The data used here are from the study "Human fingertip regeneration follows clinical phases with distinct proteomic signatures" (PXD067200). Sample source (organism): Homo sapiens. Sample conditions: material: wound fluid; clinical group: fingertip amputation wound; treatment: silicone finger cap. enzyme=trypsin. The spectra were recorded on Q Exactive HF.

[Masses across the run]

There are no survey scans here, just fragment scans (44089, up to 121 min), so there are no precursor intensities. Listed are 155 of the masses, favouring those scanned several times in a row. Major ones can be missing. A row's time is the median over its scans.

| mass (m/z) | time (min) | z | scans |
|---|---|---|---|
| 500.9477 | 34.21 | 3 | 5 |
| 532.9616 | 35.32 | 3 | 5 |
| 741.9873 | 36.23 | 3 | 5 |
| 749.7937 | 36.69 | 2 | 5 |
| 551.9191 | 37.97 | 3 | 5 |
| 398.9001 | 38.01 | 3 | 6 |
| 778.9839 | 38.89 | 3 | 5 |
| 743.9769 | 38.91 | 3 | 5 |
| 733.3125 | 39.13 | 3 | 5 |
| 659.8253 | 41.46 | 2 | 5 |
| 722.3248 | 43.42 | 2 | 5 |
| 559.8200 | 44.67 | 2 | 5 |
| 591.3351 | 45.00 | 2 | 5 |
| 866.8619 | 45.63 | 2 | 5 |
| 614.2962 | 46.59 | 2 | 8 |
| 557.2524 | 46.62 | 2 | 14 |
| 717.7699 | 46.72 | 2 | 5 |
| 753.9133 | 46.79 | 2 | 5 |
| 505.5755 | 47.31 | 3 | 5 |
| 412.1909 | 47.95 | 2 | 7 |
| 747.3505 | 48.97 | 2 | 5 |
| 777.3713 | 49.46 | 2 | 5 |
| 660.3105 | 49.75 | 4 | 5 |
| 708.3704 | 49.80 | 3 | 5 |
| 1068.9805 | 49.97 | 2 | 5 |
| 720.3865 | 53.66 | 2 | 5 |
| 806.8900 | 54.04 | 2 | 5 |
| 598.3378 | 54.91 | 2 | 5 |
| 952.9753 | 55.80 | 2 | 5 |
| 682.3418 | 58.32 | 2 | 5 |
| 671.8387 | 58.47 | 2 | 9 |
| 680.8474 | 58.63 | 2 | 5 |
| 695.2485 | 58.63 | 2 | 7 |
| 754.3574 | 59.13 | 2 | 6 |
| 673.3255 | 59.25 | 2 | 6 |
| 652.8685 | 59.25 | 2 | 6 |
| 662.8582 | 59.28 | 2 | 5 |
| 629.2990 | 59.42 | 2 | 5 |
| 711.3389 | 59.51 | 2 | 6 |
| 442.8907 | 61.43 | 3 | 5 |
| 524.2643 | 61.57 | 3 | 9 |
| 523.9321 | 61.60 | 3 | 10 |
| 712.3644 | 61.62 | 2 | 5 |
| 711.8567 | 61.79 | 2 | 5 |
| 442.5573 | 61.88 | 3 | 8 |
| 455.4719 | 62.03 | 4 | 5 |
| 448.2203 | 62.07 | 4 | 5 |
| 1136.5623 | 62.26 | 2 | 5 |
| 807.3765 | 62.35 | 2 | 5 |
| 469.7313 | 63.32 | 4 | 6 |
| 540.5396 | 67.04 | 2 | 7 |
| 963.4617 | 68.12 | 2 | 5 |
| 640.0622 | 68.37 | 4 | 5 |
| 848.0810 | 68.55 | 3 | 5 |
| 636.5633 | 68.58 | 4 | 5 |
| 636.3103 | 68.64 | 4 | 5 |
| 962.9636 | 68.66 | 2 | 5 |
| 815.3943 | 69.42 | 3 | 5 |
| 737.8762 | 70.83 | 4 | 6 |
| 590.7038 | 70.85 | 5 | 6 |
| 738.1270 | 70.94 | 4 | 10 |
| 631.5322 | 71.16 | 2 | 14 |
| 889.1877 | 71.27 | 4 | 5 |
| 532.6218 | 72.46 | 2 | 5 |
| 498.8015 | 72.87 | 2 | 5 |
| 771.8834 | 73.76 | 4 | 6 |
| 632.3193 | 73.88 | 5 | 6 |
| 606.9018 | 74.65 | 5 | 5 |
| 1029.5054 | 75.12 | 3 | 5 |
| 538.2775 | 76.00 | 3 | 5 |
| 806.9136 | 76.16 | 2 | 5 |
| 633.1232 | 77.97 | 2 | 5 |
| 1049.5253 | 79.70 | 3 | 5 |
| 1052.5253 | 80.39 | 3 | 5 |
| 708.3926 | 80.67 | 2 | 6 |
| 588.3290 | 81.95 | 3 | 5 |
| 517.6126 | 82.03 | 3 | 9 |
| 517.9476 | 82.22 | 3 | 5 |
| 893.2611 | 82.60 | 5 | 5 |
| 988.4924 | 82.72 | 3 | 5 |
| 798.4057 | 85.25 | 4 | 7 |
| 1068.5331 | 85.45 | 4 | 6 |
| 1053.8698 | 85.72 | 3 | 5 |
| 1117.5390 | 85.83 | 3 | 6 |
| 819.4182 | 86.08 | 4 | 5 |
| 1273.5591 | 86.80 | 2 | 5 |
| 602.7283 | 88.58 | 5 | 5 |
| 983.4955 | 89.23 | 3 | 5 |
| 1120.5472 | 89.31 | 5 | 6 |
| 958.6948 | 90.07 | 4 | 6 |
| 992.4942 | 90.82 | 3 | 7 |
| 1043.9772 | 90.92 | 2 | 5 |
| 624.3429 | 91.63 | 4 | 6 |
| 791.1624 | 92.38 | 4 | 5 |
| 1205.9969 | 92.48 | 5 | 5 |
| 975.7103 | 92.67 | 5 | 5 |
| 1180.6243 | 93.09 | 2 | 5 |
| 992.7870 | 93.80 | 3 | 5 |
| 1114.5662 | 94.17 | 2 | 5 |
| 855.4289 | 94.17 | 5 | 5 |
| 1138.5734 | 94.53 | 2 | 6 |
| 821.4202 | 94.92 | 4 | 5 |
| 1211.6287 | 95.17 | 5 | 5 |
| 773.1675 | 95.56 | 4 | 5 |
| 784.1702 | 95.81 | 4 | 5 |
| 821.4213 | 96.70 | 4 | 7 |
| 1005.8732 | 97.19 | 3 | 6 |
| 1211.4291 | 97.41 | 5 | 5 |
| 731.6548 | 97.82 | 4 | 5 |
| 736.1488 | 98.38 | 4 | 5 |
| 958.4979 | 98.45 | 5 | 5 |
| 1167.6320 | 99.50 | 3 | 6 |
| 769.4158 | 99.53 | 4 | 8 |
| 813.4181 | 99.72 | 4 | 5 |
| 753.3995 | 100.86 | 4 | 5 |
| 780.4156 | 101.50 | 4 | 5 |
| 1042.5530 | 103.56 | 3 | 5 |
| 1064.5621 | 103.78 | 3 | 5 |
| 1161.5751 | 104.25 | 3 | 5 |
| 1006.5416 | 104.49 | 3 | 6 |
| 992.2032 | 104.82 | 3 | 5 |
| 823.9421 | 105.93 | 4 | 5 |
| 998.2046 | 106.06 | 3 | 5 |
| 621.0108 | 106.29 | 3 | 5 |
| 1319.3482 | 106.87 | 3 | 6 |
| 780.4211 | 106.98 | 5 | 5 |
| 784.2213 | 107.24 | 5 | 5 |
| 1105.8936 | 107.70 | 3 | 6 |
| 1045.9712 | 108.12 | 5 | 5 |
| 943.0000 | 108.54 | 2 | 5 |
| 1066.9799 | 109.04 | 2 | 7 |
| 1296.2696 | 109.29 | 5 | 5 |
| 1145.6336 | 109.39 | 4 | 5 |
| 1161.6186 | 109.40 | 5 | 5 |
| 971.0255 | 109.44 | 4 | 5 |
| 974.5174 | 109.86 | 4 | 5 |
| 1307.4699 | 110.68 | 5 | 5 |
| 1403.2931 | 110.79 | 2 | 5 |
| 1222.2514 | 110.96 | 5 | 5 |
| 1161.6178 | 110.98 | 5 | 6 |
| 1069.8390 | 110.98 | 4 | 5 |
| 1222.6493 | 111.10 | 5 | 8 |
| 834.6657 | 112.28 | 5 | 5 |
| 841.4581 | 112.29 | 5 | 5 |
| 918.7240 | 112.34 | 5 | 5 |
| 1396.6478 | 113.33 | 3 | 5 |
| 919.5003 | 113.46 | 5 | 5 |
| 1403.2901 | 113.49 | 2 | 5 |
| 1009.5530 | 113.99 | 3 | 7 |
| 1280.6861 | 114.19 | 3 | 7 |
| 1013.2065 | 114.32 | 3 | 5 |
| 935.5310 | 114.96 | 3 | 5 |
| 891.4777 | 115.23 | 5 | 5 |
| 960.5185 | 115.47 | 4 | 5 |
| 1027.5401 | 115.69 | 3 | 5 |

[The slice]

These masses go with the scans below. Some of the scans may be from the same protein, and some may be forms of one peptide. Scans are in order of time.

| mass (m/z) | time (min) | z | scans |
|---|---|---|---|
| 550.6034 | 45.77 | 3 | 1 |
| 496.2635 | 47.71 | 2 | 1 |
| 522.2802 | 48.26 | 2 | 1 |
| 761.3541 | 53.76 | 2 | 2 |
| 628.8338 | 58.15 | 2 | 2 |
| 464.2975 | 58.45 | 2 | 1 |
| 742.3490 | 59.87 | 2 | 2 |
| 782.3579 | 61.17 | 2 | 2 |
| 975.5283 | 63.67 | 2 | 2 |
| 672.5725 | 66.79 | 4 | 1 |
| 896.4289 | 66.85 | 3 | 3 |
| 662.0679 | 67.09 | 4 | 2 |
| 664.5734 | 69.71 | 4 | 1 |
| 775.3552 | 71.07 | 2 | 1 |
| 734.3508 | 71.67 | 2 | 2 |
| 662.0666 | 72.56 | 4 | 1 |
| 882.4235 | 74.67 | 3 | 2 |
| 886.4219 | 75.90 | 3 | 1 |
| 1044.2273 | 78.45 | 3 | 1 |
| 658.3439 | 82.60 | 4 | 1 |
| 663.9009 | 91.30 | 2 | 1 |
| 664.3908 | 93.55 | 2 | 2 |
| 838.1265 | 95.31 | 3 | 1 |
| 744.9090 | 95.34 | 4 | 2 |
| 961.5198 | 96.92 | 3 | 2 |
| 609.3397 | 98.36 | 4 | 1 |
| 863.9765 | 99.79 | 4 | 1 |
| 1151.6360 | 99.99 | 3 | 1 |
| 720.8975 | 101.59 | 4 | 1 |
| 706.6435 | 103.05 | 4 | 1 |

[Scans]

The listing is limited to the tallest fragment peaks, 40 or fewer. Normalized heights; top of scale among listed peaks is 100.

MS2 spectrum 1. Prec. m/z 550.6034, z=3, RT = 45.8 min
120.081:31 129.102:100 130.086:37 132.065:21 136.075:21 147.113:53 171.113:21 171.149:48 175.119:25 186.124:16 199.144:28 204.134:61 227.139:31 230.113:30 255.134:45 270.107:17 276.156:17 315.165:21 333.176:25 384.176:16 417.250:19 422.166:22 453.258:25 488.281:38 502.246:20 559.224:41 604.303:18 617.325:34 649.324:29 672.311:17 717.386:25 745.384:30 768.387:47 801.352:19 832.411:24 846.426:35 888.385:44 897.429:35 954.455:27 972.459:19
Candidates: {"KGTFSQLSELHC(cam)DK": "confident"}
From: Hemoglobin subunit delta (HBD, P02042) (or a close relative)
Peaks accounted for:
120.081 31 imm. F
129.102 100 y1-H2O
130.086 37 y1-NH3
132.065 21 n/a
136.075 21 n/a
147.113 53 y1
171.113 21 n/a
171.149 48 n/a
175.119 25 n/a
186.124 16 b2
199.144 28 n/a
204.134 61 n/a
227.139 31 n/a
230.113 30 n/a
255.134 45 n/a
270.107 17 n/a
276.156 17 n/a
315.165 21 n/a
333.176 25 n/a
384.176 16 n/a
417.250 19 n/a
422.166 22 y3
453.258 25 n/a
488.281 38 n/a
502.246 20 n/a
559.224 41 y4
604.303 18 n/a
617.325 34 n/a
649.324 29 b6
672.311 17 y5
717.386 25 n/a
745.384 30 b7-NH3
768.387 47 n/a
801.352 19 y6
832.411 24 b8-NH3
846.426 35 n/a
888.385 44 y7
897.429 35 n/a
954.455 27 n/a
972.459 19 n/a

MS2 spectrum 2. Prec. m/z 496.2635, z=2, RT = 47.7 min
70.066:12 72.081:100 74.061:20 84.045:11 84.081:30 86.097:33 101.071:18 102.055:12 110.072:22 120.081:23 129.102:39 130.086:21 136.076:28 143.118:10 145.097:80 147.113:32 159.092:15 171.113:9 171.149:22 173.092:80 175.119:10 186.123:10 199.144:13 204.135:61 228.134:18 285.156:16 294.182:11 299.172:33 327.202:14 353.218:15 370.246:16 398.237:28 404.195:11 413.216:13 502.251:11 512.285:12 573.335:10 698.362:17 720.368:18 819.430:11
Candidates: {"TAVNALW(diox)GK": "fairly confident"}
From: Hemoglobin subunit delta (HBD, P02042) (or a close relative)
Peaks accounted for:
70.066 12 n/a
72.081 100 imm. V
74.061 20 a1
84.045 11 n/a
84.081 30 imm. K-NH3
86.097 33 imm. L/I
101.071 18 n/a
102.055 12 n/a
110.072 22 n/a
120.081 23 n/a
129.102 39 y1-H2O
130.086 21 y1-NH3
136.076 28 n/a
143.118 10 internal-AV-CO
145.097 80 a2
147.113 32 y1
159.092 15 imm. W
171.113 9 internal-AV
171.149 22 n/a
173.092 80 b2
175.119 10 n/a
186.123 10 y2-H2O
199.144 13 n/a
204.135 61 y2
228.134 18 n/a
285.156 16 internal-AVN
294.182 11 n/a
299.172 33 internal-NAL
327.202 14 n/a
353.218 15 n/a
370.246 16 n/a
398.237 28 internal-VNAL
404.195 11 y3-H2O
413.216 13 n/a
502.251 11 n/a
512.285 12 n/a
573.335 10 n/a
698.362 17 n/a
720.368 18 y6
819.430 11 y7

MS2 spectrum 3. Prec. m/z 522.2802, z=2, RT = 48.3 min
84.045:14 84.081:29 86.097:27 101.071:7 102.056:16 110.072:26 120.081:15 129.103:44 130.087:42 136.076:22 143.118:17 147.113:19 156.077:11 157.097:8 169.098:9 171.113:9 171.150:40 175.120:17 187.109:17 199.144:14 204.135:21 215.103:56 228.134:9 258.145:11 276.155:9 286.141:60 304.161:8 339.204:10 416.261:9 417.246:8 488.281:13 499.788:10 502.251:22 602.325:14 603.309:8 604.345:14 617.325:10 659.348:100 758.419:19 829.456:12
Candidates: {"VDAVGGEALGR": "confident"}
From: Hemoglobin subunit delta (HBD, P02042) (or a close relative)
Peaks accounted for:
84.045 14 imm. E-H2O
84.081 29 n/a
86.097 27 imm. L/I
101.071 7 n/a
102.056 16 imm. E
110.072 26 n/a
120.081 15 n/a
129.103 44 internal-VG-CO
130.087 42 n/a
136.076 22 n/a
143.118 17 internal-AV-CO
147.113 19 n/a
156.077 11 n/a
157.097 8 internal-VG
169.098 9 n/a
171.113 9 internal-AV
171.150 40 n/a
175.120 17 y1
187.109 17 a2
199.144 14 n/a
204.135 21 n/a
215.103 56 b2
228.134 9 internal-AVG
258.145 11 a3
276.155 9 n/a
286.141 60 b3
304.161 8 n/a
339.204 10 n/a
416.261 9 y4
417.246 8 n/a
488.281 13 n/a
499.788 10 n/a
502.251 22 n/a
602.325 14 y6
603.309 8 n/a
604.345 14 n/a
617.325 10 n/a
659.348 100 y7
758.419 19 y8
829.456 12 y9

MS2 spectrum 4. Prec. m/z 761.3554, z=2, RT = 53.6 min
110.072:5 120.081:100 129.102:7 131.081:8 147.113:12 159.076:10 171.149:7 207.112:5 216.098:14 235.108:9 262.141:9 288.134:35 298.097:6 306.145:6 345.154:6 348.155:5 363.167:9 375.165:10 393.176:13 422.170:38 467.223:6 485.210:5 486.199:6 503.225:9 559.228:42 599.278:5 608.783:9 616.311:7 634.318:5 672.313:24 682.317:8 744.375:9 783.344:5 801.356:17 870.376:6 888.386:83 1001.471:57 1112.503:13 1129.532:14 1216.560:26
Against scan 1, the neutral mass is about 128.09 Da lighter. Recurring here: that scan's y1, y3, y4, y5, y6 and y7.
Candidates: {"GTFSQLSELHC(cam)DK": "confident"}
From: Hemoglobin subunit delta (HBD, P02042) (or a close relative)
Peaks accounted for:
110.072 5 imm. H
120.081 100 imm. F
129.102 7 y1-H2O
131.081 8 a2
147.113 12 y1
159.076 10 b2
171.149 7 n/a
207.112 5 internal-FS-CO
216.098 14 internal-SQ
235.108 9 internal-FS
262.141 9 y2
288.134 35 b3-H2O
298.097 6 internal-HC(cam)
306.145 6 b3
345.154 6 internal-FSQ-H2O
348.155 5 n/a
363.167 9 internal-FSQ
375.165 10 b4-H2O
393.176 13 b4
422.170 38 y3
467.223 6 internal-SELH
485.210 5 n/a
486.199 6 n/a
503.225 9 b5-H2O
559.228 42 y4
599.278 5 n/a
608.783 9 y10++
616.311 7 b6-H2O
634.318 5 b6
672.313 24 y5
682.317 8 y11++
744.375 9 n/a
783.344 5 y6-H2O
801.356 17 y6
870.376 6 y7-H2O
888.386 83 y7
1001.471 57 y8
1112.503 13 y9-NH3
1129.532 14 y9
1216.560 26 y10

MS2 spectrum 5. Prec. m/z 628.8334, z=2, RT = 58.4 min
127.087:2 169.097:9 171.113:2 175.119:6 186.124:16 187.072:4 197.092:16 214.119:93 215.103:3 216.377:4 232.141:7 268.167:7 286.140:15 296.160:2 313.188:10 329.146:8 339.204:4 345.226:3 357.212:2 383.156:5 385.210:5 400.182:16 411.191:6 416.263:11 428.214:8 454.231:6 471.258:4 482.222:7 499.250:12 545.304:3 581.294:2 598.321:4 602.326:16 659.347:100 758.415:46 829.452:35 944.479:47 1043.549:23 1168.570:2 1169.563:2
Relative to scan 3, this peptide measures about 213.11 Da heavier. Shared peaks include scan 3's y1, y4, y6, y7, y8 and y9. Shifted by that mass: scan 3's b2 to 428.214 (b4 here), b3 to 499.250 (b5 here).
Candidates: {"VNVDAVGGEALGR": "confident"}
From: Hemoglobin subunit delta (HBD, P02042) (or a close relative)
Peaks accounted for:
127.087 2 n/a
169.097 9 n/a
171.113 2 internal-AV
175.119 6 y1
186.124 16 a2
187.072 4 internal-DA
197.092 16 b2-NH3
214.119 93 b2
215.103 3 internal-VD
216.377 4 n/a
232.141 7 y2
268.167 7 n/a
286.140 15 internal-VDA
296.160 2 b3-NH3
313.188 10 b3
329.146 8 internal-NVD
339.204 4 n/a
345.226 3 y3
357.212 2 n/a
383.156 5 n/a
385.210 5 internal-VDAV
400.182 16 internal-NVDA
411.191 6 b4-NH3
416.263 11 y4
428.214 8 b4
454.231 6 n/a
471.258 4 a5
482.222 7 b5-NH3
499.250 12 b5
545.304 3 y5
581.294 2 b6-NH3
598.321 4 b6
602.326 16 y6
659.347 100 y7
758.415 46 y8
829.452 35 y9
944.479 47 y10
1043.549 23 y11
1168.570 2 n/a
1169.563 2 n/a

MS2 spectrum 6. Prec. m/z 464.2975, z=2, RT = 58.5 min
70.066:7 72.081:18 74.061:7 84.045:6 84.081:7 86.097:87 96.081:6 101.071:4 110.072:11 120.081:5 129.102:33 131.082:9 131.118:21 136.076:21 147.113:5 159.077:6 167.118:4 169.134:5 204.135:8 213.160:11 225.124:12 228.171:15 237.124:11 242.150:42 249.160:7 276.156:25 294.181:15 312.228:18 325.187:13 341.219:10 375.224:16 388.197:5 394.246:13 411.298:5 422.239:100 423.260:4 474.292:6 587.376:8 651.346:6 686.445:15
Candidates: unassigned

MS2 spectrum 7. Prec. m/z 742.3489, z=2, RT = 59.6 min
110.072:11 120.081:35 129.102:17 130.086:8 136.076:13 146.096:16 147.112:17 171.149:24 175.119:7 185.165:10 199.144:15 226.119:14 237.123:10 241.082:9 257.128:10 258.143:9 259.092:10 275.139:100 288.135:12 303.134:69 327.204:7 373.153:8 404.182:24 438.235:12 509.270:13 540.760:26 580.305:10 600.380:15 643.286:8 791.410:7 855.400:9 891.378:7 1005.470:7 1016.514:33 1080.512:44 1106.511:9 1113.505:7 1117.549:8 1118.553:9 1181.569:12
Candidates: {"(+26)-EFTPQM(ox)QAAYQK": "fairly confident"}
From: Hemoglobin subunit delta (HBD, P02042) (or a close relative)
Peaks accounted for:
110.072 11 n/a
120.081 35 imm. F
129.102 17 y1-H2O
130.086 8 y1-NH3
136.076 13 imm. Y
146.096 16 n/a
147.112 17 y1
171.149 24 n/a
175.119 7 n/a
185.165 10 n/a
199.144 15 n/a
226.119 14 internal-PQ
237.123 10 n/a
241.082 9 n/a
257.128 10 n/a
258.143 9 y2-NH3
259.092 10 n/a
275.139 100 a2
288.135 12 n/a
303.134 69 b2
327.204 7 n/a
373.153 8 internal-PQM(ox)
404.182 24 b3
438.235 12 y3
509.270 13 y4
540.760 26 y9++
580.305 10 y5
600.380 15 n/a
643.286 8 internal-PQM(ox)QAA
791.410 7 n/a
855.400 9 y7
891.378 7 n/a
1005.470 7 n/a
1016.514 33 y9-CH4SO
1080.512 44 y9
1106.511 9 n/a
1113.505 7 n/a
1117.549 8 n/a
1118.553 9 n/a
1181.569 12 y10

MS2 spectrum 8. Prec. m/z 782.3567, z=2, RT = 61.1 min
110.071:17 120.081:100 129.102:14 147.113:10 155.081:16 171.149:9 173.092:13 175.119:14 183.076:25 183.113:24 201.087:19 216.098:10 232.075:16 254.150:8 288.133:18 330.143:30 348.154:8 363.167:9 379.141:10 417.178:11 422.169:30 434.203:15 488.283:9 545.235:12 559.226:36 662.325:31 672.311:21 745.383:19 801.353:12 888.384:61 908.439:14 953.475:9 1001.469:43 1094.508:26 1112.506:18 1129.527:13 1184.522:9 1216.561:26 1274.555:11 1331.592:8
Relative to scan 4, the neutral mass is about 42.00 Da heavier. Shared peaks include that scan's y3, y4, y5, y6, y7, y8, y9 and y10. Shifted by that mass: that scan's b3 to 348.154.
Candidates: {"(ac)-GTFSQLSELHC(cam)DK": "leaning"}
From: Hemoglobin subunit delta (HBD, P02042) (or a close relative), if the peptide is right
Peaks accounted for:
110.071 17 imm. H
120.081 100 imm. F
129.102 14 y1-H2O
147.113 10 y1
155.081 16 n/a
171.149 9 n/a
173.092 13 a2
175.119 14 n/a
183.076 25 b2-H2O
183.113 24 n/a
201.087 19 b2
216.098 10 internal-SQ
232.075 16 n/a
254.150 8 n/a
288.133 18 n/a
330.143 30 b3-H2O
348.154 8 b3
363.167 9 internal-FSQ
379.141 10 n/a
417.178 11 b4-H2O
422.169 30 y3
434.203 15 n/a
488.283 9 n/a
545.235 12 b5-H2O
559.226 36 y4
662.325 31 n/a
672.311 21 y5
745.383 19 n/a
801.353 12 y6
888.384 61 y7
908.439 14 n/a
953.475 9 n/a
1001.469 43 y8
1094.508 26 n/a
1112.506 18 y9-NH3
1129.527 13 y9
1184.522 9 n/a
1216.561 26 y10
1274.555 11 n/a
1331.592 8 n/a

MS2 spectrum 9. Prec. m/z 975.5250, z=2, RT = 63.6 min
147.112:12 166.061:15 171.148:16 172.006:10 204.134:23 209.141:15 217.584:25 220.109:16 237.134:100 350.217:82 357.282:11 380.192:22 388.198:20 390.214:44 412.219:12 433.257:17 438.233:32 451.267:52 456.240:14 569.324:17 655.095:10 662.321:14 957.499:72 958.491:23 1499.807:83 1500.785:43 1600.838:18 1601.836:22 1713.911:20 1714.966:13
Candidates: {"VHLTPEEK(cam)TAVNALWGK": "doubtful", "VHLTPEE(cam)KTAVNALWGK": "doubtful", "VHLTPE(cam)EKTAVNALWGK": "doubtful"}
Positional isomers that this scan does not fully resolve.
From: Hemoglobin subunit delta (HBD, P02042) (or a close relative), if the peptide is right
Peaks accounted for (first sequence):
147.112 12 y1
166.061 15 n/a
171.148 16 n/a
172.006 10 n/a
204.134 23 y2
209.141 15 a2
217.584 25 n/a
220.109 16 n/a
237.134 100 b2
350.217 82 b3
357.282 11 n/a
380.192 22 n/a
388.198 20 n/a
390.214 44 y3
412.219 12 n/a
433.257 17 b4-H2O
438.233 32 n/a
451.267 52 b4
456.240 14 n/a
569.324 17 n/a
655.095 10 n/a
662.321 14 n/a
957.499 72 n/a
958.491 23 n/a
1499.807 83 y13
1500.785 43 n/a
1600.838 18 y14
1601.836 22 y14 isotope
1713.911 20 y15
1714.966 13 n/a

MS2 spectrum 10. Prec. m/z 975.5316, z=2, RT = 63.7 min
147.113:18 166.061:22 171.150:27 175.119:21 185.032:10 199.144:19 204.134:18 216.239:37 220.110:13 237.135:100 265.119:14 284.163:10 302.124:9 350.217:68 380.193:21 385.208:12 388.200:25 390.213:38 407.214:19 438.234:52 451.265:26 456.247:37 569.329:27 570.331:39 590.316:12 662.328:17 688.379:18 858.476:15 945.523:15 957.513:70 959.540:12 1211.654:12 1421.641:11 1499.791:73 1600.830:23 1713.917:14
Candidates: {"VHLTPEEK(cam)TAVNALWGK": "doubtful", "VHLTPEE(cam)KTAVNALWGK": "doubtful", "VHLTPE(cam)EKTAVNALWGK": "doubtful"}
Positional isomers that this scan does not fully resolve.
From: Hemoglobin subunit delta (HBD, P02042) (or a close relative), if the peptide is right
Peaks accounted for (first sequence):
147.113 18 y1
166.061 22 n/a
171.150 27 n/a
175.119 21 n/a
185.032 10 n/a
199.144 19 n/a
204.134 18 y2
216.239 37 n/a
220.110 13 n/a
237.135 100 b2
265.119 14 n/a
284.163 10 n/a
302.124 9 n/a
350.217 68 b3
380.193 21 n/a
385.208 12 n/a
388.200 25 n/a
390.213 38 y3
407.214 19 n/a
438.234 52 n/a
451.265 26 b4
456.247 37 n/a
569.329 27 n/a
570.331 39 n/a
590.316 12 n/a
662.328 17 n/a
688.379 18 y6
858.476 15 y8
945.523 15 n/a
957.513 70 n/a
959.540 12 y9
1211.654 12 n/a
1421.641 11 n/a
1499.791 73 y13
1600.830 23 y14
1713.917 14 y15

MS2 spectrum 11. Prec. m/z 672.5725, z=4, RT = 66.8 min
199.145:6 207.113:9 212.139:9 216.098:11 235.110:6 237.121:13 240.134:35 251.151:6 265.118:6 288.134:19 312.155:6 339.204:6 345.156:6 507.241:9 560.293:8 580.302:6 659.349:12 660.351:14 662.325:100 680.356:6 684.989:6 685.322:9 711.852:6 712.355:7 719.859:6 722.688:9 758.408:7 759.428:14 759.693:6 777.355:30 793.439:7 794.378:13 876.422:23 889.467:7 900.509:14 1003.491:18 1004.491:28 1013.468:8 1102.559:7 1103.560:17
Candidates: {"GTFSQLSELHC(cam)DK(cm)LHVDPENFR": "doubtful"}
From: Hemoglobin subunit delta (HBD, P02042) (or a close relative), if the peptide is right
Peaks accounted for:
199.145 6 n/a
207.113 9 n/a
212.139 9 n/a
216.098 11 n/a
235.110 6 n/a
237.121 13 n/a
240.134 35 n/a
251.151 6 n/a
265.118 6 n/a
288.134 19 b3-H2O
312.155 6 internal-VDP
339.204 6 n/a
345.156 6 n/a
507.241 9 y8++
560.293 8 n/a
580.302 6 n/a
659.349 12 n/a
660.351 14 n/a
662.325 100 y5
680.356 6 n/a
684.989 6 n/a
685.322 9 y16+++
711.852 6 n/a
712.355 7 n/a
719.859 6 n/a
722.688 9 n/a
758.408 7 n/a
759.428 14 n/a
759.693 6 n/a
777.355 30 y6
793.439 7 n/a
794.378 13 y12++
876.422 23 y7
889.467 7 n/a
900.509 14 n/a
1003.491 18 n/a
1004.491 28 n/a
1013.468 8 y8
1102.559 7 n/a
1103.560 17 n/a

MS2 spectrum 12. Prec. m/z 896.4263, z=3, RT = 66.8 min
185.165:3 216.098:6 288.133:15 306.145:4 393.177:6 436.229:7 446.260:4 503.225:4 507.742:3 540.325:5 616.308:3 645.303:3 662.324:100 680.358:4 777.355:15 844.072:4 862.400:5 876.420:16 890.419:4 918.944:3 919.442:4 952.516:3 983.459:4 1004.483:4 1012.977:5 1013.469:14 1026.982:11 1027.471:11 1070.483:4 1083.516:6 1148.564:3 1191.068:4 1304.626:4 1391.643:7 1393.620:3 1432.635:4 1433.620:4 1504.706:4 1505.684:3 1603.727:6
Candidates: {"GTFSQLSELHC(cam)DK(cm)LHVDPENFR": "doubtful"}
From: Hemoglobin subunit delta (HBD, P02042) (or a close relative), if the peptide is right
Peaks accounted for:
185.165 3 n/a
216.098 6 internal-SQ
288.133 15 b3-H2O
306.145 4 b3
393.177 6 b4
436.229 7 y3
446.260 4 n/a
503.225 4 b5-H2O
507.742 3 n/a
540.325 5 n/a
616.308 3 b6-H2O
645.303 3 y5-NH3
662.324 100 y5
680.358 4 n/a
777.355 15 y6
844.072 4 n/a
862.400 5 n/a
876.420 16 y7
890.419 4 prec-H2O+++
918.944 3 n/a
919.442 4 y14++
952.516 3 n/a
983.459 4 n/a
1004.483 4 n/a
1012.977 5 n/a
1013.469 14 y8
1026.982 11 n/a
1027.471 11 y16++
1070.483 4 n/a
1083.516 6 b10-NH3
1148.564 3 n/a
1191.068 4 n/a
1304.626 4 n/a
1391.643 7 n/a
1393.620 3 n/a
1432.635 4 n/a
1433.620 4 n/a
1504.706 4 n/a
1505.684 3 n/a
1603.727 6 n/a

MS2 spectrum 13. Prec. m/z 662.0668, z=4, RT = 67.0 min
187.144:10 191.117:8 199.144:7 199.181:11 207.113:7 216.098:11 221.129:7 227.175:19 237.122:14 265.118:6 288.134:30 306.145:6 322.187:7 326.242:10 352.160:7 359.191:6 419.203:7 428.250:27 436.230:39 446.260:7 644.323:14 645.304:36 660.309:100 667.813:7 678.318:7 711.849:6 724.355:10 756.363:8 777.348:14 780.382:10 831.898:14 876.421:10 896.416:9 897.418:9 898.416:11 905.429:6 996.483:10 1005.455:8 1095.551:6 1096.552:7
Candidates: {"GTFSQLSELH(ox)C(cam)DKLHVDPENFR": "doubtful", "GTFSQLSELHC(cam)DKLH(ox)VDPENFR": "doubtful"}
Positional isomers that this scan does not fully resolve.
From: Hemoglobin subunit delta (HBD, P02042) (or a close relative), if the peptide is right
Peaks accounted for (first sequence):
187.144 10 n/a
191.117 8 n/a
199.144 7 n/a
199.181 11 n/a
207.113 7 n/a
216.098 11 n/a
221.129 7 n/a
227.175 19 n/a
237.122 14 n/a
265.118 6 n/a
288.134 30 b3-H2O
306.145 6 b3
322.187 7 y2
326.242 10 n/a
352.160 7 internal-HVD
359.191 6 n/a
419.203 7 y3-NH3
428.250 27 n/a
436.230 39 y3
446.260 7 n/a
644.323 14 n/a
645.304 36 y5-NH3
660.309 100 n/a
667.813 7 n/a
678.318 7 n/a
711.849 6 n/a
724.355 10 n/a
756.363 8 y12-H2O++
777.348 14 y6
780.382 10 n/a
831.898 14 n/a
876.421 10 y7
896.416 9 n/a
897.418 9 n/a
898.416 11 n/a
905.429 6 n/a
996.483 10 n/a
1005.455 8 n/a
1095.551 6 n/a
1096.552 7 n/a

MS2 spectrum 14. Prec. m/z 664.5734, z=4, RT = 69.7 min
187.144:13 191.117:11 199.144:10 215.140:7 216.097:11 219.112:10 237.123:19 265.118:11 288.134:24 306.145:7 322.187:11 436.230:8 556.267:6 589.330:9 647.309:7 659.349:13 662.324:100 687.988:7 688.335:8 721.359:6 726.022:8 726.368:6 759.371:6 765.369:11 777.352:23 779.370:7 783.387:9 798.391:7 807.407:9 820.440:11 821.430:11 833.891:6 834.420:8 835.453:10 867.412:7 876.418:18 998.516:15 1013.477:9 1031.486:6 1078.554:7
Candidates: unassigned

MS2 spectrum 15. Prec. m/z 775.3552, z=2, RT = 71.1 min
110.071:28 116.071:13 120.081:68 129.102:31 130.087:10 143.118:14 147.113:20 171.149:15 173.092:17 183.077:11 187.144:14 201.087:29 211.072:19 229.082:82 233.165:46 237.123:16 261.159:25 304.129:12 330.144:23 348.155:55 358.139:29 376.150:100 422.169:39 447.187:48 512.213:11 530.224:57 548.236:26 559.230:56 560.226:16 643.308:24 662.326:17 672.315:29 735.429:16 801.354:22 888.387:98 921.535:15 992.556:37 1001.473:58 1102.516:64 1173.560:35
Compared with scan 4, this peptide measures about 28.00 Da heavier. The peaks in common include that scan's y1, y3, y4, y5, y6, y7 and y8.
Candidates: {"GTFS(fo)QLSELHC(cam)DK": "tentative", "GT(fo)FSQLSELHC(cam)DK": "doubtful", "(fo)-GTFSQLSELHC(cam)DK": "doubtful"}
Positional isomers that this scan does not fully resolve.
From: Hemoglobin subunit delta (HBD, P02042) (or a close relative)
Peaks accounted for (first sequence):
110.071 28 imm. H
116.071 13 n/a
120.081 68 imm. F
129.102 31 y1-H2O
130.087 10 y1-NH3
143.118 14 n/a
147.113 20 y1
171.149 15 n/a
173.092 17 n/a
183.077 11 n/a
187.144 14 n/a
201.087 29 n/a
211.072 19 n/a
229.082 82 n/a
233.165 46 n/a
237.123 16 n/a
261.159 25 n/a
304.129 12 n/a
330.144 23 n/a
348.155 55 n/a
358.139 29 n/a
376.150 100 n/a
422.169 39 y3
447.187 48 n/a
512.213 11 n/a
530.224 57 n/a
548.236 26 n/a
559.230 56 y4
560.226 16 n/a
643.308 24 n/a
662.326 17 n/a
672.315 29 y5
735.429 16 n/a
801.354 22 y6
888.387 98 y7
921.535 15 n/a
992.556 37 n/a
1001.473 58 y8
1102.516 64 n/a
1173.560 35 n/a

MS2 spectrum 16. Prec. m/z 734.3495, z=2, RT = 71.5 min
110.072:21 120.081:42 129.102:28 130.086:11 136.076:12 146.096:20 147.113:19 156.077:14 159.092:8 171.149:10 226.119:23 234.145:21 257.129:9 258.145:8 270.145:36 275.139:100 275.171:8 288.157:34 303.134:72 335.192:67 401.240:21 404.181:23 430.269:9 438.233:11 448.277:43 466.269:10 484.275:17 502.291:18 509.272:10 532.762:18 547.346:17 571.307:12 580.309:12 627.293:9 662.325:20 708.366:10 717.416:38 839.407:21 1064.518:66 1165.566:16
Compared with scan 7, this peptide measures about 16.00 Da lighter. Shared peaks include that scan's b2, b3, y1, y3, y4 and y5. Moved by the same mass, divided by the ion's charge: that scan's y7 to 839.407, y9 to 1064.518, y9++ to 532.762, y10 to 1165.566.
Candidates: {"(+26)-EFTPQMQAAYQK": "fairly confident"}
From: Hemoglobin subunit delta (HBD, P02042) (or a close relative)
Peaks accounted for:
110.072 21 n/a
120.081 42 imm. F
129.102 28 y1-H2O
130.086 11 y1-NH3
136.076 12 imm. Y
146.096 20 n/a
147.113 19 y1
156.077 14 n/a
159.092 8 n/a
171.149 10 n/a
226.119 23 internal-PQ
234.145 21 n/a
257.129 9 n/a
258.145 8 y2-NH3
270.145 36 n/a
275.139 100 a2
275.171 8 y2
288.157 34 n/a
303.134 72 b2
335.192 67 n/a
401.240 21 n/a
404.181 23 b3
430.269 9 n/a
438.233 11 y3
448.277 43 n/a
466.269 10 n/a
484.275 17 n/a
502.291 18 n/a
509.272 10 y4
532.762 18 y9++
547.346 17 n/a
571.307 12 n/a
580.309 12 y5
627.293 9 internal-PQMQAA
662.325 20 n/a
708.366 10 y6
717.416 38 n/a
839.407 21 y7
1064.518 66 y9
1165.566 16 y10

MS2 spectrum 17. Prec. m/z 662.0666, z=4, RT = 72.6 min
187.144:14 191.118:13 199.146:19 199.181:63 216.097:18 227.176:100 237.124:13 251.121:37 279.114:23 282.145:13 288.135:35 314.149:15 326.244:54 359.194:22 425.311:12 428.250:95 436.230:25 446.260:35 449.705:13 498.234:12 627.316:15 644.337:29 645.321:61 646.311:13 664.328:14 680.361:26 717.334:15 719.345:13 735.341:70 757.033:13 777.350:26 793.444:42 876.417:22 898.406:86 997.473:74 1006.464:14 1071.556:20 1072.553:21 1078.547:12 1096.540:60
Candidates: {"GTFSQLSELH(ox)C(cam)DKLHVDPENFR": "doubtful", "GTFSQLSELHC(cam)DKLH(ox)VDPENFR": "doubtful"}
Positional isomers that this scan does not fully resolve.
From: Hemoglobin subunit delta (HBD, P02042) (or a close relative), if the peptide is right
Peaks accounted for (first sequence):
187.144 14 n/a
191.118 13 n/a
199.146 19 n/a
199.181 63 n/a
216.097 18 n/a
227.176 100 n/a
237.124 13 n/a
251.121 37 n/a
279.114 23 n/a
282.145 13 n/a
288.135 35 b3-H2O
314.149 15 n/a
326.244 54 n/a
359.194 22 n/a
425.311 12 n/a
428.250 95 n/a
436.230 25 y3
446.260 35 n/a
449.705 13 n/a
498.234 12 y8-H2O++
627.316 15 n/a
644.337 29 n/a
645.321 61 n/a
646.311 13 n/a
664.328 14 n/a
680.361 26 n/a
717.334 15 n/a
719.345 13 n/a
735.341 70 n/a
757.033 13 n/a
777.350 26 y6
793.444 42 n/a
876.417 22 y7
898.406 86 n/a
997.473 74 y16-H2O++
1006.464 14 y16++
1071.556 20 n/a
1072.553 21 n/a
1078.547 12 n/a
1096.540 60 n/a

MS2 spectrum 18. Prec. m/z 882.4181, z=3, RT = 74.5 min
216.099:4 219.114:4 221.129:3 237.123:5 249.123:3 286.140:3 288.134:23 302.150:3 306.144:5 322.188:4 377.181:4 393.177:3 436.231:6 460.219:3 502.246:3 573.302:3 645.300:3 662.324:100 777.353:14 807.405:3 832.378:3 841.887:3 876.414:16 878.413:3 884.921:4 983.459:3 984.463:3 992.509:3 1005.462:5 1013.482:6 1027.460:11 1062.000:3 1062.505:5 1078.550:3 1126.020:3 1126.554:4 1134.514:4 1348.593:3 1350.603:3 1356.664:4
Candidates: {"GTFSQLSELH(ox)C(cam)DKLHVDPENFR": "tentative"}
From: Hemoglobin subunit delta (HBD, P02042) (or a close relative), if the peptide is right
Peaks accounted for:
216.099 4 internal-SQ
219.114 4 n/a
221.129 3 internal-TF-CO
237.123 5 n/a
249.123 3 internal-TF
286.140 3 n/a
288.134 23 b3-H2O
302.150 3 n/a
306.144 5 b3
322.188 4 y2
377.181 4 n/a
393.177 3 b4
436.231 6 y3
460.219 3 n/a
502.246 3 n/a
573.302 3 n/a
645.300 3 y5-NH3
662.324 100 y5
777.353 14 y6
807.405 3 n/a
832.378 3 b8-H2O
841.887 3 y13++
876.414 16 y7
878.413 3 n/a
884.921 4 n/a
983.459 3 b17-H2O++
984.463 3 n/a
992.509 3 n/a
1005.462 5 n/a
1013.482 6 y8
1027.460 11 n/a
1062.000 3 n/a
1062.505 5 n/a
1078.550 3 n/a
1126.020 3 n/a
1126.554 4 y9
1134.514 4 n/a
1348.593 3 n/a
1350.603 3 n/a
1356.664 4 n/a

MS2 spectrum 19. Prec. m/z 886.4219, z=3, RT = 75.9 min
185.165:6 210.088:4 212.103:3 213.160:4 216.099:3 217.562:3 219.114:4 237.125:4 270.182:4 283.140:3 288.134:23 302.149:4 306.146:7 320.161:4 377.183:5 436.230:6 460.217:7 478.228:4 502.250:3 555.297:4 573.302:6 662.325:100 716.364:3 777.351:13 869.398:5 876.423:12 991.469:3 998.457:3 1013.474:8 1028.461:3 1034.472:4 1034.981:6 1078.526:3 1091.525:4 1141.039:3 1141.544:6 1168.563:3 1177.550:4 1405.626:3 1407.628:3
Candidates: {"GTFS(fo)QLSELHC(cam)DKLHVDPENFR": "doubtful", "GTFSQLS(fo)ELHC(cam)DKLHVDPENFR": "doubtful"}
Positional isomers that this scan does not fully resolve.
From: Hemoglobin subunit delta (HBD, P02042) (or a close relative), if the peptide is right
Peaks accounted for (first sequence):
185.165 6 n/a
210.088 4 n/a
212.103 3 n/a
213.160 4 n/a
216.099 3 n/a
217.562 3 n/a
219.114 4 n/a
237.125 4 n/a
270.182 4 n/a
283.140 3 y4++
288.134 23 b3-H2O
302.149 4 n/a
306.146 7 b3
320.161 4 n/a
377.183 5 n/a
436.230 6 y3
460.217 7 n/a
478.228 4 n/a
502.250 3 n/a
555.297 4 n/a
573.302 6 n/a
662.325 100 b6
716.364 3 n/a
777.351 13 y6
869.398 5 n/a
876.423 12 y7
991.469 3 b9
998.457 3 b17++
1013.474 8 y8
1028.461 3 n/a
1034.472 4 n/a
1034.981 6 n/a
1078.526 3 n/a
1091.525 4 n/a
1141.039 3 n/a
1141.544 6 n/a
1168.563 3 n/a
1177.550 4 n/a
1405.626 3 n/a
1407.628 3 n/a

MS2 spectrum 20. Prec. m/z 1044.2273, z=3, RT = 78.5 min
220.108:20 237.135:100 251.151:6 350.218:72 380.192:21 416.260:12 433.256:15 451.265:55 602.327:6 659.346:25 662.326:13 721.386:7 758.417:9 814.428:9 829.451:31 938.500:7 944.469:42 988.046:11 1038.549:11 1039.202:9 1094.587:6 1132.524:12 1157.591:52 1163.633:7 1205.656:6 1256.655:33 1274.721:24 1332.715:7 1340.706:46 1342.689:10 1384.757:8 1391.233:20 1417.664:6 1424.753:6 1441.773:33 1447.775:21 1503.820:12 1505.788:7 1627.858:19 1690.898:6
Against scan 5, the neutral mass is about 1874.01 Da heavier. The peaks in common include that scan's y4, y6, y7, y8, y9 and y10.
Candidates: {"VHLTPEEKTAVNALWGKVNVDAVGGEALGR": "confident"}
From: Hemoglobin subunit delta (HBD, P02042) (or a close relative)
Peaks accounted for:
220.108 20 n/a
237.135 100 b2
251.151 6 internal-HL
350.218 72 b3
380.192 21 n/a
416.260 12 y4
433.256 15 b4-H2O
451.265 55 b4
602.327 6 y6
659.346 25 y7
662.326 13 n/a
721.386 7 y15++
758.417 9 y8
814.428 9 y16++
829.451 31 y9
938.500 7 n/a
944.469 42 y10
988.046 11 n/a
1038.549 11 prec-NH3+++
1039.202 9 n/a
1094.587 6 n/a
1132.524 12 n/a
1157.591 52 y12
1163.633 7 n/a
1205.656 6 b11
1256.655 33 y13
1274.721 24 n/a
1332.715 7 n/a
1340.706 46 y26++
1342.689 10 n/a
1384.757 8 y14
1391.233 20 y27++
1417.664 6 n/a
1424.753 6 y15-NH3
1441.773 33 y15
1447.775 21 y28++
1503.820 12 b14
1505.788 7 n/a
1627.858 19 y16
1690.898 6 n/a

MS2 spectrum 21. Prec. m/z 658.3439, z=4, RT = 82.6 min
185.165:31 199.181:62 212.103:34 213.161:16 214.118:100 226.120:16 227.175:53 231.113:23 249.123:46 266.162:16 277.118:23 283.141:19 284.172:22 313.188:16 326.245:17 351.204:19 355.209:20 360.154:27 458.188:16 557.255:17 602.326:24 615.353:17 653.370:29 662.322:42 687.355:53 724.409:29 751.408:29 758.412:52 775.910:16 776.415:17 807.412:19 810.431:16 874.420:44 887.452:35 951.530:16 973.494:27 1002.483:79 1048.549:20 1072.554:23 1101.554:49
Candidates: {"EFTPQM(ox)QAAYQK(ac)VVAGVANALAHK": "doubtful", "(ac)-EFTPQM(ox)QAAYQKVVAGVANALAHK": "doubtful"}
Positional isomers that this scan does not fully resolve.
From: Hemoglobin subunit delta (HBD, P02042) (or a close relative), if the peptide is right
Peaks accounted for (first sequence):
185.165 31 n/a
199.181 62 n/a
212.103 34 n/a
213.161 16 n/a
214.118 100 n/a
226.120 16 n/a
227.175 53 n/a
231.113 23 n/a
249.123 46 a2
266.162 16 y2-H2O
277.118 23 b2
283.141 19 n/a
284.172 22 y2
313.188 16 n/a
326.245 17 n/a
351.204 19 n/a
355.209 20 y3
360.154 27 b3-H2O
458.188 16 n/a
557.255 17 n/a
602.326 24 n/a
615.353 17 n/a
653.370 29 y6
662.322 42 n/a
687.355 53 n/a
724.409 29 y7
751.408 29 n/a
758.412 52 n/a
775.910 16 n/a
776.415 17 n/a
807.412 19 n/a
810.431 16 n/a
874.420 44 n/a
887.452 35 n/a
951.530 16 y10
973.494 27 n/a
1002.483 79 n/a
1048.549 20 n/a
1072.554 23 n/a
1101.554 49 n/a

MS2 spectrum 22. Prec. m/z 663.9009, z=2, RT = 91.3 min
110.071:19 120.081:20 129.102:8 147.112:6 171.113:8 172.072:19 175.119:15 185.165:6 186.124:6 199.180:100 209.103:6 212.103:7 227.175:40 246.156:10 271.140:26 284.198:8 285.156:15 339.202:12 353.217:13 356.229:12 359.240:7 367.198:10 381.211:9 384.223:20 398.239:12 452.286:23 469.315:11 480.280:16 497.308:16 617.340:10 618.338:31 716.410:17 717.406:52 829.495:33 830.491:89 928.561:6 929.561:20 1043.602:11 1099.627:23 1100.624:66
Candidates: {"LLGNVLVC(cam)VLAR": "confident"}
From: Hemoglobin subunit delta (HBD, P02042) (or a close relative)
Peaks accounted for:
110.071 19 n/a
120.081 20 n/a
129.102 8 n/a
147.112 6 n/a
171.113 8 internal-LG
172.072 19 internal-GN
175.119 15 y1
185.165 6 n/a
186.124 6 n/a
199.180 100 a2
209.103 6 n/a
212.103 7 n/a
227.175 40 b2
246.156 10 y2
271.140 26 internal-GNV
284.198 8 b3
285.156 15 internal-LGN
339.202 12 n/a
353.217 13 n/a
356.229 12 n/a
359.240 7 y3
367.198 10 n/a
381.211 9 b4-NH3
384.223 20 internal-LGNV
398.239 12 b4
452.286 23 n/a
469.315 11 a5
480.280 16 b5-NH3
497.308 16 b5
617.340 10 n/a
618.338 31 y5
716.410 17 n/a
717.406 52 y6
829.495 33 n/a
830.491 89 y7
928.561 6 n/a
929.561 20 y8
1043.602 11 y9
1099.627 23 n/a
1100.624 66 y10

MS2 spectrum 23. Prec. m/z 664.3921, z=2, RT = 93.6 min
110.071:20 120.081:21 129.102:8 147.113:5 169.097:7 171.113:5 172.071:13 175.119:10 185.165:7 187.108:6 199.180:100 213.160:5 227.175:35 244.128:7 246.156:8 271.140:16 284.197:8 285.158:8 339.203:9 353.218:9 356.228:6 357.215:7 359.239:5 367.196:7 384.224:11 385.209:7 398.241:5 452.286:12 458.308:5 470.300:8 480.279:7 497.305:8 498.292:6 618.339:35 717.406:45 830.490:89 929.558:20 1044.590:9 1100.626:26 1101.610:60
Against scan 22, this peptide measures about 0.98 Da heavier. Shared peaks include that scan's b3, y1, y2, y3, y5, y6, y7 and y8. Shifted by that mass: that scan's b5 to 498.292, y9 to 1044.590, y10 to 1101.610.
Candidates: {"LLGN(deam)VLVC(cam)VLAR": "confident"}
From: Hemoglobin subunit delta (HBD, P02042) (or a close relative)
Peaks accounted for:
110.071 20 n/a
120.081 21 n/a
129.102 8 n/a
147.113 5 n/a
169.097 7 n/a
171.113 5 internal-LG
172.071 13 n/a
175.119 10 y1
185.165 7 internal-VL-CO
187.108 6 n/a
199.180 100 a2
213.160 5 internal-VL
227.175 35 b2
244.128 7 n/a
246.156 8 y2
271.140 16 n/a
284.197 8 b3
285.158 8 n/a
339.203 9 n/a
353.218 9 n/a
356.228 6 n/a
357.215 7 n/a
359.239 5 y3
367.196 7 n/a
384.224 11 n/a
385.209 7 internal-LGN(deam)V
398.241 5 n/a
452.286 12 n/a
458.308 5 y4
470.300 8 a5
480.279 7 b5-H2O
497.305 8 n/a
498.292 6 b5
618.339 35 y5
717.406 45 y6
830.490 89 y7
929.558 20 y8
1044.590 9 y9
1100.626 26 n/a
1101.610 60 y10

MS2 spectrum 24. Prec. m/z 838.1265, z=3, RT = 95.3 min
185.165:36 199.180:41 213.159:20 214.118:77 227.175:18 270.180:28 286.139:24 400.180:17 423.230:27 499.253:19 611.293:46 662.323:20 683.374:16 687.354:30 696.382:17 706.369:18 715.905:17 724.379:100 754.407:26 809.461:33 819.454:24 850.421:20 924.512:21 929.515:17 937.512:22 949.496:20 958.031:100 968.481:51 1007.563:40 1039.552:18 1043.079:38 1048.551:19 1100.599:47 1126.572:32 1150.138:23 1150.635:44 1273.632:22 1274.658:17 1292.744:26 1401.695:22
Candidates: {"VNVDAVGGEALGRLLVVYPWTQR": "confident"}
From: Hemoglobin subunit delta (HBD, P02042) (or a close relative)
Peaks accounted for:
185.165 36 n/a
199.180 41 n/a
213.159 20 n/a
214.118 77 b2
227.175 18 n/a
270.180 28 n/a
286.139 24 internal-VDA
400.180 17 internal-NVDA
423.230 27 n/a
499.253 19 b5
611.293 46 n/a
662.323 20 n/a
683.374 16 n/a
687.354 30 y5
696.382 17 n/a
706.369 18 n/a
715.905 17 y11++
724.379 100 n/a
754.407 26 n/a
809.461 33 n/a
819.454 24 n/a
850.421 20 y6
924.512 21 n/a
929.515 17 y16++
937.512 22 n/a
949.496 20 y7
958.031 100 y17++
968.481 51 n/a
1007.563 40 y18++
1039.552 18 n/a
1043.079 38 y19++
1048.551 19 y8
1100.599 47 y20++
1126.572 32 n/a
1150.138 23 y21++
1150.635 44 y21++ isotope
1273.632 22 n/a
1274.658 17 n/a
1292.744 26 n/a
1401.695 22 n/a

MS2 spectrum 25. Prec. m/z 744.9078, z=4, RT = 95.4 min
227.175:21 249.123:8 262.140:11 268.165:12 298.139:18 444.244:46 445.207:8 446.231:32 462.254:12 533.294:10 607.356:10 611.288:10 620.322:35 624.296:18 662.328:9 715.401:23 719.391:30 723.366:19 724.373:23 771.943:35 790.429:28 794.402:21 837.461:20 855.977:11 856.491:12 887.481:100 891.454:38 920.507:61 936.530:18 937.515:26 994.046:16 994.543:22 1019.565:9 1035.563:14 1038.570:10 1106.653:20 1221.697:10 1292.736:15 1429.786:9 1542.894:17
Candidates: not identified

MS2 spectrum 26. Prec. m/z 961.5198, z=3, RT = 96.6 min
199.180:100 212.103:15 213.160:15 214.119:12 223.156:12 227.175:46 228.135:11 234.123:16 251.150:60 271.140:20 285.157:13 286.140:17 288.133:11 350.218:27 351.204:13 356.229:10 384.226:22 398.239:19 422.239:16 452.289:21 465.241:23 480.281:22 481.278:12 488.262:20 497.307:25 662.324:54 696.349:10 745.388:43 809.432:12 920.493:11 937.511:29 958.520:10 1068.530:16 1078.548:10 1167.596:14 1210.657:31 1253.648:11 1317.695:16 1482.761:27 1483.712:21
Candidates: {"LHVDPENFRLLGNVLVC(cam)VLARN(deam)FGK picked at isotope +1": "tentative"}
From: Hemoglobin subunit delta (HBD, P02042) (or a close relative), if the peptide is right
Peaks accounted for:
199.180 100 n/a
212.103 15 n/a
213.160 15 n/a
214.119 12 n/a
223.156 12 a2
227.175 46 n/a
228.135 11 n/a
234.123 16 n/a
251.150 60 b2
271.140 20 n/a
285.157 13 n/a
286.140 17 n/a
288.133 11 n/a
350.218 27 b3
351.204 13 y3
356.229 10 n/a
384.226 22 n/a
398.239 19 n/a
422.239 16 n/a
452.289 21 n/a
465.241 23 b4
480.281 22 n/a
481.278 12 n/a
488.262 20 n/a
497.307 25 n/a
662.324 54 n/a
696.349 10 n/a
745.388 43 n/a
809.432 12 n/a
920.493 11 n/a
937.511 29 n/a
958.520 10 n/a
1068.530 16 n/a
1078.548 10 n/a
1167.596 14 n/a
1210.657 31 n/a
1253.648 11 n/a
1317.695 16 b11-NH3
1482.761 27 n/a
1483.712 21 n/a

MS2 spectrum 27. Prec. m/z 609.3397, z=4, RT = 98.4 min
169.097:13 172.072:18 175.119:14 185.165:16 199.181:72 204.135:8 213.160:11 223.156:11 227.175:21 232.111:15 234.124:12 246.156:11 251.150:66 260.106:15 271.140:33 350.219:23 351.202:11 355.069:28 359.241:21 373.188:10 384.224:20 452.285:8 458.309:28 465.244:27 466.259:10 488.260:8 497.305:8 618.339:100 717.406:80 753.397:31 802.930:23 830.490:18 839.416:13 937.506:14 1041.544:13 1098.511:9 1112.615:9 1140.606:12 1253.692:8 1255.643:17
Compared with scan 22, the neutral mass is about 1107.54 Da heavier. The peaks in common include that scan's y1, y2, y3, y5, y6 and y7.
Candidates: {"LHVDPENFRLLGNVLVC(cam)VLAR": "confident"}
From: Hemoglobin subunit delta (HBD, P02042) (or a close relative)
Peaks accounted for:
169.097 13 n/a
172.072 18 internal-GN
175.119 14 y1
185.165 16 internal-VL-CO
199.181 72 internal-LL-CO
204.135 8 n/a
213.160 11 internal-VL
223.156 11 a2
227.175 21 internal-LL
232.111 15 internal-VC(cam)-CO
234.124 12 n/a
246.156 11 y2
251.150 66 b2
260.106 15 internal-VC(cam)
271.140 33 internal-GNV
350.219 23 b3
351.202 11 n/a
355.069 28 n/a
359.241 21 y3
373.188 10 internal-LVC(cam)
384.224 20 internal-LGNV
452.285 8 n/a
458.309 28 y4
465.244 27 b4
466.259 10 n/a
488.260 8 n/a
497.305 8 n/a
618.339 100 y5
717.406 80 y6
753.397 31 b13++
802.930 23 b14++
830.490 18 y7
839.416 13 n/a
937.506 14 n/a
1041.544 13 n/a
1098.511 9 n/a
1112.615 9 n/a
1140.606 12 n/a
1253.692 8 n/a
1255.643 17 n/a

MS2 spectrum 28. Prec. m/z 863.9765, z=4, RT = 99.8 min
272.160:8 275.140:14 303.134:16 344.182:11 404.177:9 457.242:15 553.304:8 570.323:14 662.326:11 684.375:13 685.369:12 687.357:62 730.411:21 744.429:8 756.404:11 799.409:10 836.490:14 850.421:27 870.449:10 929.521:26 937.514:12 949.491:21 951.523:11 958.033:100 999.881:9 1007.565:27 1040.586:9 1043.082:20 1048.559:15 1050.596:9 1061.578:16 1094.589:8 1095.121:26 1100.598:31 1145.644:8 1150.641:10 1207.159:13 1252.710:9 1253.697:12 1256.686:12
Compared with scan 24, the neutral mass is about 940.52 Da heavier. Recurring here: that scan's y6, y7, y8, y16++, y17++, y18++, y19++ and y20++.
Candidates: {"TAVNALWGKVNVDAVGGEALGRLLVVYPWTQR": "confident"}
From: Hemoglobin subunit delta (HBD, P02042) (or a close relative)
Peaks accounted for:
272.160 8 b3
275.140 14 n/a
303.134 16 n/a
344.182 11 y5++
404.177 9 n/a
457.242 15 b5
553.304 8 b6-NH3
570.323 14 b6
662.326 11 n/a
684.375 13 n/a
685.369 12 n/a
687.357 62 y5
730.411 21 n/a
744.429 8 y12++
756.404 11 b7
799.409 10 n/a
836.490 14 y14++
850.421 27 y6
870.449 10 n/a
929.521 26 y16++
937.514 12 n/a
949.491 21 y7
951.523 11 n/a
958.033 100 y17++
999.881 9 n/a
1007.565 27 y18++
1040.586 9 b10
1043.082 20 y19++
1048.559 15 y8
1050.596 9 n/a
1061.578 16 n/a
1094.589 8 n/a
1095.121 26 n/a
1100.598 31 y20++
1145.644 8 n/a
1150.641 10 n/a
1207.159 13 y22++
1252.710 9 b25++
1253.697 12 b12
1256.686 12 y23++

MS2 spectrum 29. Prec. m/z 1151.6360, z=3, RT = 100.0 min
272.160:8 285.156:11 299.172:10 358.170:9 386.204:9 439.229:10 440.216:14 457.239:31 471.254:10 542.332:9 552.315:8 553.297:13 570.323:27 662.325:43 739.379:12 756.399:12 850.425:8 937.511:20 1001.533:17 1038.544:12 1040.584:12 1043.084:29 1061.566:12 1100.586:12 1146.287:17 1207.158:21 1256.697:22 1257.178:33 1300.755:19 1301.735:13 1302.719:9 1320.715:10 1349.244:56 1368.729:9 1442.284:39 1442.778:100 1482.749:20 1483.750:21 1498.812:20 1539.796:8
Same neutral mass as scan 28, at another charge and at about the same time. Recurring here: scan 28's b6, b7, b10, y6, y19++, y20++, y22++ and y23++.
Candidates: {"TAVNALWGKVNVDAVGGEALGRLLVVYPWTQR": "fairly confident"}
From: Hemoglobin subunit delta (HBD, P02042) (or a close relative)
Peaks accounted for:
272.160 8 b3
285.156 11 internal-AVN
299.172 10 internal-NAL
358.170 9 n/a
386.204 9 b4
439.229 10 b5-H2O
440.216 14 b5-NH3
457.239 31 b5
471.254 10 n/a
542.332 9 a6
552.315 8 b6-H2O
553.297 13 b6-NH3
570.323 27 b6
662.325 43 n/a
739.379 12 b7-NH3
756.399 12 b7
850.425 8 y6
937.511 20 n/a
1001.533 17 n/a
1038.544 12 n/a
1040.584 12 b10
1043.084 29 y19++
1061.566 12 n/a
1100.586 12 y20++
1146.287 17 n/a
1207.158 21 y22++
1256.697 22 y23++
1257.178 33 n/a
1300.755 19 n/a
1301.735 13 n/a
1302.719 9 n/a
1320.715 10 y24++
1349.244 56 y25++
1368.729 9 b13
1442.284 39 y26++
1442.778 100 y26++ isotope
1482.749 20 n/a
1483.750 21 n/a
1498.812 20 y27++
1539.796 8 n/a

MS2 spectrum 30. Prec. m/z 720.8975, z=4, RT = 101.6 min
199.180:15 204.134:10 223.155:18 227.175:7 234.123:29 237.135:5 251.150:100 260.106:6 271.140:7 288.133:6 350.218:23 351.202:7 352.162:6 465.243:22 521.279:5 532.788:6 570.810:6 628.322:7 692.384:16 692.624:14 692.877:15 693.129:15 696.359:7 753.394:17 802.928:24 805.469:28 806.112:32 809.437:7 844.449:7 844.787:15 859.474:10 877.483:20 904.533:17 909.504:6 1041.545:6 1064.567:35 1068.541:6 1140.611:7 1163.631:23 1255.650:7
Against scan 27, this peptide measures about 446.23 Da heavier. Recurring here: scan 27's b2, b3, b4, b13++ and b14++. Shifted by that mass: that scan's y2 to 692.384 (y6 here), y3 to 805.469 (y7 here), y4 to 904.533 (y8 here), y5 to 1064.567 (y9 here), y6 to 1163.631 (y10 here).
Candidates: {"LHVDPENFRLLGNVLVC(cam)VLARNFGK": "confident"}
From: Hemoglobin subunit delta (HBD, P02042) (or a close relative)
Peaks accounted for:
199.180 15 internal-LL-CO
204.134 10 y2
223.155 18 a2
227.175 7 internal-LL
234.123 29 n/a
237.135 5 internal-HV
251.150 100 b2
260.106 6 internal-VC(cam)
271.140 7 internal-GNV
288.133 6 n/a
350.218 23 b3
351.202 7 y3
352.162 6 internal-HVD
465.243 22 b4
521.279 5 n/a
532.788 6 y9++
570.810 6 n/a
628.322 7 n/a
692.384 16 y6
692.624 14 y24++++
692.877 15 y24++++ isotope
693.129 15 y24++++ 2nd isotope
696.359 7 n/a
753.394 17 b13++
802.928 24 b14++
805.469 28 y7
806.112 32 b21+++
809.437 7 n/a
844.449 7 y22+++
844.787 15 y22+++ isotope
859.474 10 b15++
877.483 20 y23+++
904.533 17 y8
909.504 6 n/a
1041.545 6 n/a
1064.567 35 y9
1068.541 6 n/a
1140.611 7 n/a
1163.631 23 y10
1255.650 7 n/a

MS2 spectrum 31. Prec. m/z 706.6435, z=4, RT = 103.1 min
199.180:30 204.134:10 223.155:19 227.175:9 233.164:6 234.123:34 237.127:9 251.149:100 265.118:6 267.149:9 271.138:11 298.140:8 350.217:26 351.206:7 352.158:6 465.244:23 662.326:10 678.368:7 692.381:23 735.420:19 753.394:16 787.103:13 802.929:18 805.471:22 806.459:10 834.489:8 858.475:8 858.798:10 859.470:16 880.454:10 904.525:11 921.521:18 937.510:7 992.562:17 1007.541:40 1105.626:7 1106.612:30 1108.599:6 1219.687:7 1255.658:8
Against scan 30, this peptide measures about 57.02 Da lighter. The peaks in common include that scan's b4, b13++, b14++, b15++, y2, y6, y7 and y8. Shifted by that mass, divided by the ion's charge: scan 30's b21+++ to 787.103, y9 to 1007.541, y10 to 1106.612, y23+++ to 858.475, y24++++ to 678.368.
Candidates: {"LHVDPENFRLLGNVLVCVLARNFGK": "confident"}
From: Hemoglobin subunit delta (HBD, P02042) (or a close relative)
Peaks accounted for:
199.180 30 internal-LL-CO
204.134 10 y2
223.155 19 a2
227.175 9 internal-LL
233.164 6 n/a
234.123 34 n/a
237.127 9 n/a
251.149 100 b2
265.118 6 n/a
267.149 9 n/a
271.138 11 internal-GNV
298.140 8 n/a
350.217 26 b3
351.206 7 n/a
352.158 6 internal-HVD
465.244 23 b4
662.326 10 n/a
678.368 7 y24++++
692.381 23 y6
735.420 19 n/a
753.394 16 b13++
787.103 13 b21+++
802.929 18 b14++
805.471 22 y7
806.459 10 n/a
834.489 8 n/a
858.475 8 y23+++
858.798 10 n/a
859.470 16 b15++
880.454 10 n/a
904.525 11 y8
921.521 18 n/a
937.510 7 n/a
992.562 17 n/a
1007.541 40 y9
1105.626 7 n/a
1106.612 30 y10
1108.599 6 n/a
1219.687 7 y11
1255.658 8 n/a

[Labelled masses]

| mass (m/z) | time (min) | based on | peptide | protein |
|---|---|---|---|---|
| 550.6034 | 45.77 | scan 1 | KGTFSQLSELHC(cam)DK | HBD (or a close relative) |
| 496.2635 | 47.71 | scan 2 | TAVNALW(diox)GK | HBD (or a close relative) |
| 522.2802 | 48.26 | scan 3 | VDAVGGEALGR | HBD (or a close relative) |
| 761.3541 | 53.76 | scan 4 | GTFSQLSELHC(cam)DK | HBD (or a close relative) |
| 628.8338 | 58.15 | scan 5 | VNVDAVGGEALGR | HBD (or a close relative) |
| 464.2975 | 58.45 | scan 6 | no label | - |
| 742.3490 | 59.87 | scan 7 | (+26)-EFTPQM(ox)QAAYQK | HBD (or a close relative) |
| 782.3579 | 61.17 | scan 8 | (ac)-GTFSQLSELHC(cam)DK (uncertain) | HBD (or a close relative), if the peptide is right |
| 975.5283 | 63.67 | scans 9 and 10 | VHLTPEEK(cam)TAVNALWGK (only a guess) | HBD (or a close relative), if the peptide is right |
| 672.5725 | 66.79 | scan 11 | GTFSQLSELHC(cam)DK(cm)LHVDPENFR (only a guess) | HBD (or a close relative), if the peptide is right |
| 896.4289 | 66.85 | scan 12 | GTFSQLSELHC(cam)DK(cm)LHVDPENFR (only a guess) | HBD (or a close relative), if the peptide is right |
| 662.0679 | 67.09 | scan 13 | GTFSQLSELH(ox)C(cam)DKLHVDPENFR (only a guess) | HBD (or a close relative), if the peptide is right |
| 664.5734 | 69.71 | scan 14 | no label | - |
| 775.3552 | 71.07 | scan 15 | GTFS(fo)QLSELHC(cam)DK (site uncertain) | HBD (or a close relative) |
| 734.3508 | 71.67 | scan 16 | (+26)-EFTPQMQAAYQK | HBD (or a close relative) |
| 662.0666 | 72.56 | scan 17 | GTFSQLSELH(ox)C(cam)DKLHVDPENFR (only a guess) | HBD (or a close relative), if the peptide is right |
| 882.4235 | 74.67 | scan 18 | GTFSQLSELH(ox)C(cam)DKLHVDPENFR (only a guess) | HBD (or a close relative), if the peptide is right |
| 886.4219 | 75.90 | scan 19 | GTFS(fo)QLSELHC(cam)DKLHVDPENFR (only a guess) | HBD (or a close relative), if the peptide is right |
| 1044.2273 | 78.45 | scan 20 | VHLTPEEKTAVNALWGKVNVDAVGGEALGR | HBD (or a close relative) |
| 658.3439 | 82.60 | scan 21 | EFTPQM(ox)QAAYQK(ac)VVAGVANALAHK (only a guess) | HBD (or a close relative), if the peptide is right |
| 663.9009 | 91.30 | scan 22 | LLGNVLVC(cam)VLAR | HBD (or a close relative) |
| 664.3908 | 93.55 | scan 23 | LLGN(deam)VLVC(cam)VLAR | HBD (or a close relative) |
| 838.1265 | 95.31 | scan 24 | VNVDAVGGEALGRLLVVYPWTQR | HBD (or a close relative) |
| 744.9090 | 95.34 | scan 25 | no label | - |
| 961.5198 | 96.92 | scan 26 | LHVDPENFRLLGNVLVC(cam)VLARN(deam)FGK picked at isotope +1 (only a guess) | HBD (or a close relative), if the peptide is right |
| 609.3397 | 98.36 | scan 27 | LHVDPENFRLLGNVLVC(cam)VLAR | HBD (or a close relative) |
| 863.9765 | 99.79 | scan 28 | TAVNALWGKVNVDAVGGEALGRLLVVYPWTQR | HBD (or a close relative) |
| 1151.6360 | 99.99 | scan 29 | TAVNALWGKVNVDAVGGEALGRLLVVYPWTQR | HBD (or a close relative) |
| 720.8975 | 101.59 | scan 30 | LHVDPENFRLLGNVLVC(cam)VLARNFGK | HBD (or a close relative) |
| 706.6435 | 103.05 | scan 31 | LHVDPENFRLLGNVLVCVLARNFGK | HBD (or a close relative) |

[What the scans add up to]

- Scans 1, 2, 3, 4, 5, 7, 15, 16, 20, 22, 23, 24, 27, 28, 29, 30 and 31: 12 peptides of Hemoglobin subunit delta (HBD, P02042). These scans cover residues 2-41 and 83-133 of its 147 residues. Scans 8, 9, 10, 11, 12, 13, 17, 18, 19, 21 and 26 may belong here too.